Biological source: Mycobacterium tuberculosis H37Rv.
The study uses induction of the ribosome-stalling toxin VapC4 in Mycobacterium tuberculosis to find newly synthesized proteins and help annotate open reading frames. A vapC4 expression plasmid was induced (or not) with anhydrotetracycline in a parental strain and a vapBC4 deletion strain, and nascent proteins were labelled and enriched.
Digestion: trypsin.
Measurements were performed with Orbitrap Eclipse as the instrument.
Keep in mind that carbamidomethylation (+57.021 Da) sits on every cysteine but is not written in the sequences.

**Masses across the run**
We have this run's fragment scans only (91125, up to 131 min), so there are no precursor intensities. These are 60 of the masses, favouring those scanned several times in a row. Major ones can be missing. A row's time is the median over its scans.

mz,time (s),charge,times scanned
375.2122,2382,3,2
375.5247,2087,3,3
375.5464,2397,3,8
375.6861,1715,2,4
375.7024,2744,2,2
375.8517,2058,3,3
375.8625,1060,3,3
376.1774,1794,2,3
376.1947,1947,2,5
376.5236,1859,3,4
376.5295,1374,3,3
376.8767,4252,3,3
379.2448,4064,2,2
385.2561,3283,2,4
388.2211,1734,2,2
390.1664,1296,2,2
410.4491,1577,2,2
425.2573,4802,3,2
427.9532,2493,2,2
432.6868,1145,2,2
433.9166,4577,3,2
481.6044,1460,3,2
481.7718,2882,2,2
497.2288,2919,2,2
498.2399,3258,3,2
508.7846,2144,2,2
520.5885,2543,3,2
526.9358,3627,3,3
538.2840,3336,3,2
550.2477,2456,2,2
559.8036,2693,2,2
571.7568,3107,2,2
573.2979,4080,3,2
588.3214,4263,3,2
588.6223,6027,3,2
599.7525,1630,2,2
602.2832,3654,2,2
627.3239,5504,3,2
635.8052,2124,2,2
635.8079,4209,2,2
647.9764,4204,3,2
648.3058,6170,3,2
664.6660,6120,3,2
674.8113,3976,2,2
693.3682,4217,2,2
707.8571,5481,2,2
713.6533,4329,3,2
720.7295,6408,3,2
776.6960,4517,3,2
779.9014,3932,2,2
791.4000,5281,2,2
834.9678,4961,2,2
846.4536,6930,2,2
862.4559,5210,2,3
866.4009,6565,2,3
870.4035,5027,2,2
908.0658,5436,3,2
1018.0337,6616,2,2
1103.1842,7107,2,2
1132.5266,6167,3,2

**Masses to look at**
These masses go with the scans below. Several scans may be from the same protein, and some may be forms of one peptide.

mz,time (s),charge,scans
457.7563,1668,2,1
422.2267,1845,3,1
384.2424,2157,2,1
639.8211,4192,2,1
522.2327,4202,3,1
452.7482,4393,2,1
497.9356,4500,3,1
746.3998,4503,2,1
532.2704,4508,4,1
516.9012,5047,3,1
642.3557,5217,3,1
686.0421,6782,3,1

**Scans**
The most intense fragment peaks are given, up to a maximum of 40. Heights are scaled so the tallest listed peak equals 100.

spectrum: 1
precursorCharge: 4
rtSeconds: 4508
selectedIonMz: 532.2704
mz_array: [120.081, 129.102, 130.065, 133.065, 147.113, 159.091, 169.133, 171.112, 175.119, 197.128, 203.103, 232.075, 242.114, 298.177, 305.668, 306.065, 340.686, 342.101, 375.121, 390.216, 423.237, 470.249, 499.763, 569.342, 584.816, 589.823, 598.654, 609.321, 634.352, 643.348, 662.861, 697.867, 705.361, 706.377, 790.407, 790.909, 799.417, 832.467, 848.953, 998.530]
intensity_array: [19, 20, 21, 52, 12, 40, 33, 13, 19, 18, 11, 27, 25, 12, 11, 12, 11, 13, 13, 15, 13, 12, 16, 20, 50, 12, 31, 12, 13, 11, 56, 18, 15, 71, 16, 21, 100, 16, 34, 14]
Interpreted peaks:
120.081,imm(F)
129.102,y1-H2O
147.113,y1
159.091,imm(W)
169.133,internal-PV-CO
171.112,internal-GL
197.128,internal-PV
232.075,b2
298.177,internal-TPV
390.216,y10+++
423.237,y11+++
499.763,y8++
584.816,y10++
598.654,y16+++
634.352,y11++
662.861,y12++
697.867,y13-NH3++
705.361,y6
706.377,y13++
790.407,y14-H2O++
790.909,y14-NH3++
799.417,y14++
848.953,y15++
Sequence: ACTPVWSGVGLHRPAEFNK
Certainty: almost certain

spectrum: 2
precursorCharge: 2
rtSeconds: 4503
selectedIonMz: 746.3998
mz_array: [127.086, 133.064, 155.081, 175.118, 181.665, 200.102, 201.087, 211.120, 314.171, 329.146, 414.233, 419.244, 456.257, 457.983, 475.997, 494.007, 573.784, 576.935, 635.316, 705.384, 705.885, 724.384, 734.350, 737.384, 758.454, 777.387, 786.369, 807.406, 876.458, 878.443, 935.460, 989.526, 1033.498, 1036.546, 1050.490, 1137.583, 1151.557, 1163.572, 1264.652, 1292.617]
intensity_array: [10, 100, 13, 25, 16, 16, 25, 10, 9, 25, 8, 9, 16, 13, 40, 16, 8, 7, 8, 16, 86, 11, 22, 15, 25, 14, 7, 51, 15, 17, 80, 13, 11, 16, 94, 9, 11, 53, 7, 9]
Interpreted peaks:
175.118,y1
211.120,b2-NH3
456.257,b4
734.350,b6
758.454,y7
1036.546,y9
1151.557,y10
1264.652,y11
Sequence: ARLDYDALNATLR
Certainty: highly likely
Probably co-isolated: GAAELDGATATDMLR/2 at m/z 746.36, with b3 200.102, b4 329.146, y3 419.244, y5 635.316, b9 786.369, y7 807.406, y8 878.443, y9 935.460, y10 1050.490, y11 1163.572, y12 1292.617

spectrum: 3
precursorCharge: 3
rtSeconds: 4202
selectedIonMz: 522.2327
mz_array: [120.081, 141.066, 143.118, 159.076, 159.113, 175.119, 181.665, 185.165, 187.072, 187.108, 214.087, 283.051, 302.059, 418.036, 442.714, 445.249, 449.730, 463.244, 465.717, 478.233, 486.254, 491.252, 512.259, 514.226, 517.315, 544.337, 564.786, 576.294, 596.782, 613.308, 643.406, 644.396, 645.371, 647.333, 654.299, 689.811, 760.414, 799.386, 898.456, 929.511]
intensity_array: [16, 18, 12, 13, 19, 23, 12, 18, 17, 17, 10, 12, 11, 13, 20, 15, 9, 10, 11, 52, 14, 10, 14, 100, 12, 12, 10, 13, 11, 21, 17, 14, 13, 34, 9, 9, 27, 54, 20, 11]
Interpreted peaks:
120.081,imm(F)
159.076,a2
175.119,y1
187.072,b2
449.730,y7++
512.259,y4
564.786,y9-CH4SO++
596.782,y9++
613.308,y5
654.299,y10++
689.811,y11++
799.386,y6
898.456,y7
Sequence: ADADFM(ox)VWTHAER
Certainty: almost certain

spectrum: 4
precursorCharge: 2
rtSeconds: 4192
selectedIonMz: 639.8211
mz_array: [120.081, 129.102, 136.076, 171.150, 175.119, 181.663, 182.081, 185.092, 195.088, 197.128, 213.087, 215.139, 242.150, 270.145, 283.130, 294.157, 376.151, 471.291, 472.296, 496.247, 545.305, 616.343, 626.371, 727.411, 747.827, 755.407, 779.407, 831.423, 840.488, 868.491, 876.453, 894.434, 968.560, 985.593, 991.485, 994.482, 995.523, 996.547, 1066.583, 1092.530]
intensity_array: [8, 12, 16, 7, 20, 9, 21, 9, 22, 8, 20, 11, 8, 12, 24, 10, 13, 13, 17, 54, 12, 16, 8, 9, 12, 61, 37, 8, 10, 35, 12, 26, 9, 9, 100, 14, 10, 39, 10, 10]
Interpreted peaks:
136.076,imm(Y)
175.119,y1
270.145,b3-H2O
376.151,internal-PDY
496.247,y8++
545.305,y4
616.343,y5
779.407,y6
894.434,y7
991.485,y8
Sequence: SSIPDYAEQLR
Certainty: almost certain

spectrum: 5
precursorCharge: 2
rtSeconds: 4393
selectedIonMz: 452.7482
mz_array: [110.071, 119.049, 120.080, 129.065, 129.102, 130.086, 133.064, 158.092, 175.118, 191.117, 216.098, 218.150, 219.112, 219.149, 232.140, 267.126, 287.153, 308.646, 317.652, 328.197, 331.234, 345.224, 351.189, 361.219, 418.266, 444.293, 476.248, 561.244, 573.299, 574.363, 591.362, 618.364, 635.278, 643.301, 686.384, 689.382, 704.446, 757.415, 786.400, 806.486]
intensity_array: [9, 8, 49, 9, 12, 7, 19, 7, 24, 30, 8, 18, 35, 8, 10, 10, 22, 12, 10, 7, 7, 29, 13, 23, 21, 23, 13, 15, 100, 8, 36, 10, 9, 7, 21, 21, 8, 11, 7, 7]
Interpreted peaks:
120.080,imm(F)
158.092,y1-NH3
175.118,y1
191.117,a2
219.112,b2
287.153,y5++
361.219,y3
476.248,y4
573.299,y5
686.384,y6
757.415,y7
Sequence: FALPDVSR
Certainty: almost certain

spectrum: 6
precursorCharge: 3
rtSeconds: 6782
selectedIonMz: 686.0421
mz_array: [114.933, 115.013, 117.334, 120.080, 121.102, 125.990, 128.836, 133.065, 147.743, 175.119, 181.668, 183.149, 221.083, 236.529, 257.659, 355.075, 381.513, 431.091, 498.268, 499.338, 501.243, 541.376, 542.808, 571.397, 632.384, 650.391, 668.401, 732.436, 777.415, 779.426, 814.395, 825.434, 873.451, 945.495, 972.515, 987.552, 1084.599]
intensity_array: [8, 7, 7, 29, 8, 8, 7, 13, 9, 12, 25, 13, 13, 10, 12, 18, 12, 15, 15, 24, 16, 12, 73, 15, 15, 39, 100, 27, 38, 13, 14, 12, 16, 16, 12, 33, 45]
Interpreted peaks:
120.080,imm(F)
498.268,b5
542.808,y9++
777.415,y6
873.451,b8
972.515,b9
987.552,y8
1084.599,y9
Sequence: QGIAQLFDVPPLPYQELK
Certainty: highly likely

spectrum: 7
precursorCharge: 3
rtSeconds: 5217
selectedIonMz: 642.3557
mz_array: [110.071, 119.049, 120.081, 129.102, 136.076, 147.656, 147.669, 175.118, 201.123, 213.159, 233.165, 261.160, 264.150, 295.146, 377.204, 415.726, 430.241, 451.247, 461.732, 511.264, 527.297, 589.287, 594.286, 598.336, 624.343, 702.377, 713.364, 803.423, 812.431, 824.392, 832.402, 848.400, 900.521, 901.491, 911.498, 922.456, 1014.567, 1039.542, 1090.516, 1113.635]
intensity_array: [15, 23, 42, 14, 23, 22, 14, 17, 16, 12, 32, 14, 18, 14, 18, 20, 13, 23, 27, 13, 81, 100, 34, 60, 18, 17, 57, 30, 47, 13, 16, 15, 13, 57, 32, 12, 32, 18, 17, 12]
Interpreted peaks:
136.076,imm(Y)
175.118,y1
213.159,internal-IV
264.150,y5++
415.726,b7++
430.241,y4
451.247,b8++
527.297,y5
598.336,y6
713.364,y7
812.431,y8
901.491,b8
911.498,y9
1014.567,b9
1113.635,b10
Sequence: NKLPVYDAIVVDAPPTGR
Certainty: almost certain

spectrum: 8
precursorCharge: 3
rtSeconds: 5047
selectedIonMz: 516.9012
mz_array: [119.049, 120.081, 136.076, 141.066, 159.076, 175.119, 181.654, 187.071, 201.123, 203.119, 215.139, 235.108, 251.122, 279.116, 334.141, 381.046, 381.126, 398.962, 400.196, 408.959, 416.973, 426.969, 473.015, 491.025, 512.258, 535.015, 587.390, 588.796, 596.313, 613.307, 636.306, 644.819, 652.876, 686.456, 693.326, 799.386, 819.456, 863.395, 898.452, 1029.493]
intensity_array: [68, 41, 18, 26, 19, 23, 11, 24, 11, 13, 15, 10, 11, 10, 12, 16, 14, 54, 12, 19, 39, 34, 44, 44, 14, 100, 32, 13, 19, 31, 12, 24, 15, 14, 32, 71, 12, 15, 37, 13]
Against scan 3, this peptide measures about 15.99 Da lighter. The peaks in common include scan 3's b2, y1, y4, y5, y6 and y7.
Interpreted peaks:
120.081,imm(F)
159.076,a2
175.119,y1
187.071,b2
334.141,internal-ADF
400.196,y6++
512.258,y4
613.307,y5
799.386,y6
898.452,y7
1029.493,y8
Sequence: ADADFMVWTHAER
Certainty: almost certain

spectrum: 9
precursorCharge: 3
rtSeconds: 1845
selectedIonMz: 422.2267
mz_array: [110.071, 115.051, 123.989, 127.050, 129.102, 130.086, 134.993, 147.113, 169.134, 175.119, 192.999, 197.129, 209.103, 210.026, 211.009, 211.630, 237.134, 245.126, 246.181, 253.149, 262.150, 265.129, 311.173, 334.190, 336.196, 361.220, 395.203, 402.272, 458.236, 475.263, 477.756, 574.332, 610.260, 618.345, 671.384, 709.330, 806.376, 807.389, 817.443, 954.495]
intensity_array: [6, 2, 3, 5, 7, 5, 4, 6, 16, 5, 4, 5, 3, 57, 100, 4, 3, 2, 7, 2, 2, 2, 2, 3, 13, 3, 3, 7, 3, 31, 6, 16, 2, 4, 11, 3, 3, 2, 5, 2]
Interpreted peaks:
110.071,imm(H)
115.051,b2
129.102,y1-H2O
130.086,y1-NH3
147.113,y1
246.181,y2
311.173,b4
402.272,y4
477.756,y9++
618.345,y6
817.443,y8
954.495,y9
Sequence: GGPVHAQSEGVVK
Certainty: highly likely

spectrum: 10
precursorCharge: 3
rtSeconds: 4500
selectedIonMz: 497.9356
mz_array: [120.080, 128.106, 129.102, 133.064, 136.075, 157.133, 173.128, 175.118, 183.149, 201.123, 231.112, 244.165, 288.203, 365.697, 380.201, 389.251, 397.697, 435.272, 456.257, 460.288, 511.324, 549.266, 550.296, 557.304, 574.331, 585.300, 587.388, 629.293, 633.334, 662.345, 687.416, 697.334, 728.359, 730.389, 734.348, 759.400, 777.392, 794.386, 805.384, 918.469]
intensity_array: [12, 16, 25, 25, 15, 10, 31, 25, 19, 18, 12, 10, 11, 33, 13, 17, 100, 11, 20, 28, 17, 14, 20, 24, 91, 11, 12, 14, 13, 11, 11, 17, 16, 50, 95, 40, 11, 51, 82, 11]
The same neutral mass as scan 2, at another charge and at about the same time. The peaks in common include that scan's b4, b6 and y1.
Interpreted peaks:
136.075,imm(Y)
175.118,y1
288.203,y2
389.251,y3
456.257,b4
460.288,y4
557.304,y5-NH3
574.331,y5
687.416,y6
734.348,b6
777.392,a7
805.384,b7
918.469,b8
Sequence: ARLDYDALNATLR
Certainty: almost certain
Probably co-isolated: VTPM(ox)DFLR/2 at m/z 497.76, with b2 201.123, y3 435.272, y4 550.296, y5 697.334, y6 794.386

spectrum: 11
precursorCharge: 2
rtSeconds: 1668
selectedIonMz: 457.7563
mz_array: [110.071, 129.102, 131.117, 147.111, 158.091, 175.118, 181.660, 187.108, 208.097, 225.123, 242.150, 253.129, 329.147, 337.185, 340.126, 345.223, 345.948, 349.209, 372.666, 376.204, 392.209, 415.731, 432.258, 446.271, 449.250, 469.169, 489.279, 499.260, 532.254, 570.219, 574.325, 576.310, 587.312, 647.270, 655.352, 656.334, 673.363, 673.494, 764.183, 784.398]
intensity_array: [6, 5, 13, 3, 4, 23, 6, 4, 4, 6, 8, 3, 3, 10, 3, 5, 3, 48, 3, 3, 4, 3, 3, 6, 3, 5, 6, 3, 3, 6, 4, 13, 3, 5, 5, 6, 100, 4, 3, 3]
Interpreted peaks:
158.091,y1-NH3
175.118,y1
187.108,internal-SV
225.123,b2-NH3
242.150,b2
329.147,internal-PSGS
337.185,y7++
345.223,y3
392.209,y8-H2O++
432.258,y4
489.279,y5
576.310,y6
655.352,y7-H2O
656.334,y7-NH3
673.363,y7
784.398,y8-NH3
Sequence: IQPSGSVAR
Certainty: almost certain
Probably co-isolated: DSHETPEQTAVR/3 at m/z 457.22, with b3 340.126, y4 446.271, b4 469.169, b5 570.219

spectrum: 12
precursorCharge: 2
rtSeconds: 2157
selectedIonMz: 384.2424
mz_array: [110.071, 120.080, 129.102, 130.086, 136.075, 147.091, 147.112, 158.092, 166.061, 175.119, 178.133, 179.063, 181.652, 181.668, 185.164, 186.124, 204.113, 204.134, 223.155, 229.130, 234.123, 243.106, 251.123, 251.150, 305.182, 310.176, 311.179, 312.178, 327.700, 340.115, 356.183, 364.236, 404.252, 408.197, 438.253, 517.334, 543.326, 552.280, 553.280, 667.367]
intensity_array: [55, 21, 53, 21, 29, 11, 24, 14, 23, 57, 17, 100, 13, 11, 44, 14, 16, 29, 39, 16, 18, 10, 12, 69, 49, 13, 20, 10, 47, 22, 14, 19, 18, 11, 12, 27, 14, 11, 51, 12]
Interpreted peaks:
110.071,imm(H)
129.102,y1-H2O
130.086,y1-NH3
147.112,y1
186.124,y2-H2O
204.134,y2
223.155,a2
251.150,b2
305.182,y3
327.700,y6++
364.236,b3
404.252,y4
517.334,y5
Sequence: LHLVTGK
Certainty: almost certain

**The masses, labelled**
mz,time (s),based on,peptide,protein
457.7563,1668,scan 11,IQPSGSVAR,furA
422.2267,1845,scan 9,GGPVHAQSEGVVK,bagA
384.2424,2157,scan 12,LHLVTGK,bagA
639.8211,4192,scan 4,SSIPDYAEQLR,furA
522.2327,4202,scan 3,ADADFM(ox)VWTHAER,chdC
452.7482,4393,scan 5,FALPDVSR,furA
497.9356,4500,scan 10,ARLDYDALNATLR,chdC
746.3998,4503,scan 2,ARLDYDALNATLR,chdC
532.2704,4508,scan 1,ACTPVWSGVGLHRPAEFNK,chdC
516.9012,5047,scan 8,ADADFMVWTHAER,chdC
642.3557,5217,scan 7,NKLPVYDAIVVDAPPTGR,bagA
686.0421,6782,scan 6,QGIAQLFDVPPLPYQELK,bagA

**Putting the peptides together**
- Scans 1, 2, 3, 8 and 10: 3 peptides of Coproheme decarboxylase (chdC, P9WL45). These scans cover residues 2-14, 64-76 and 96-114 of its 231 residues.
- Scans 4, 5 and 11: 3 peptides of Transcriptional regulator FurA (furA, P9WN87). These scans cover residues 2-12, 46-53 and 72-80 of its 147 residues.
- Scans 6, 7, 9 and 12: 4 peptides of ATPase BagA (bagA, P9WKX5). These scans cover residues 23-29, 61-78, 151-168 and 185-197 of its 340 residues.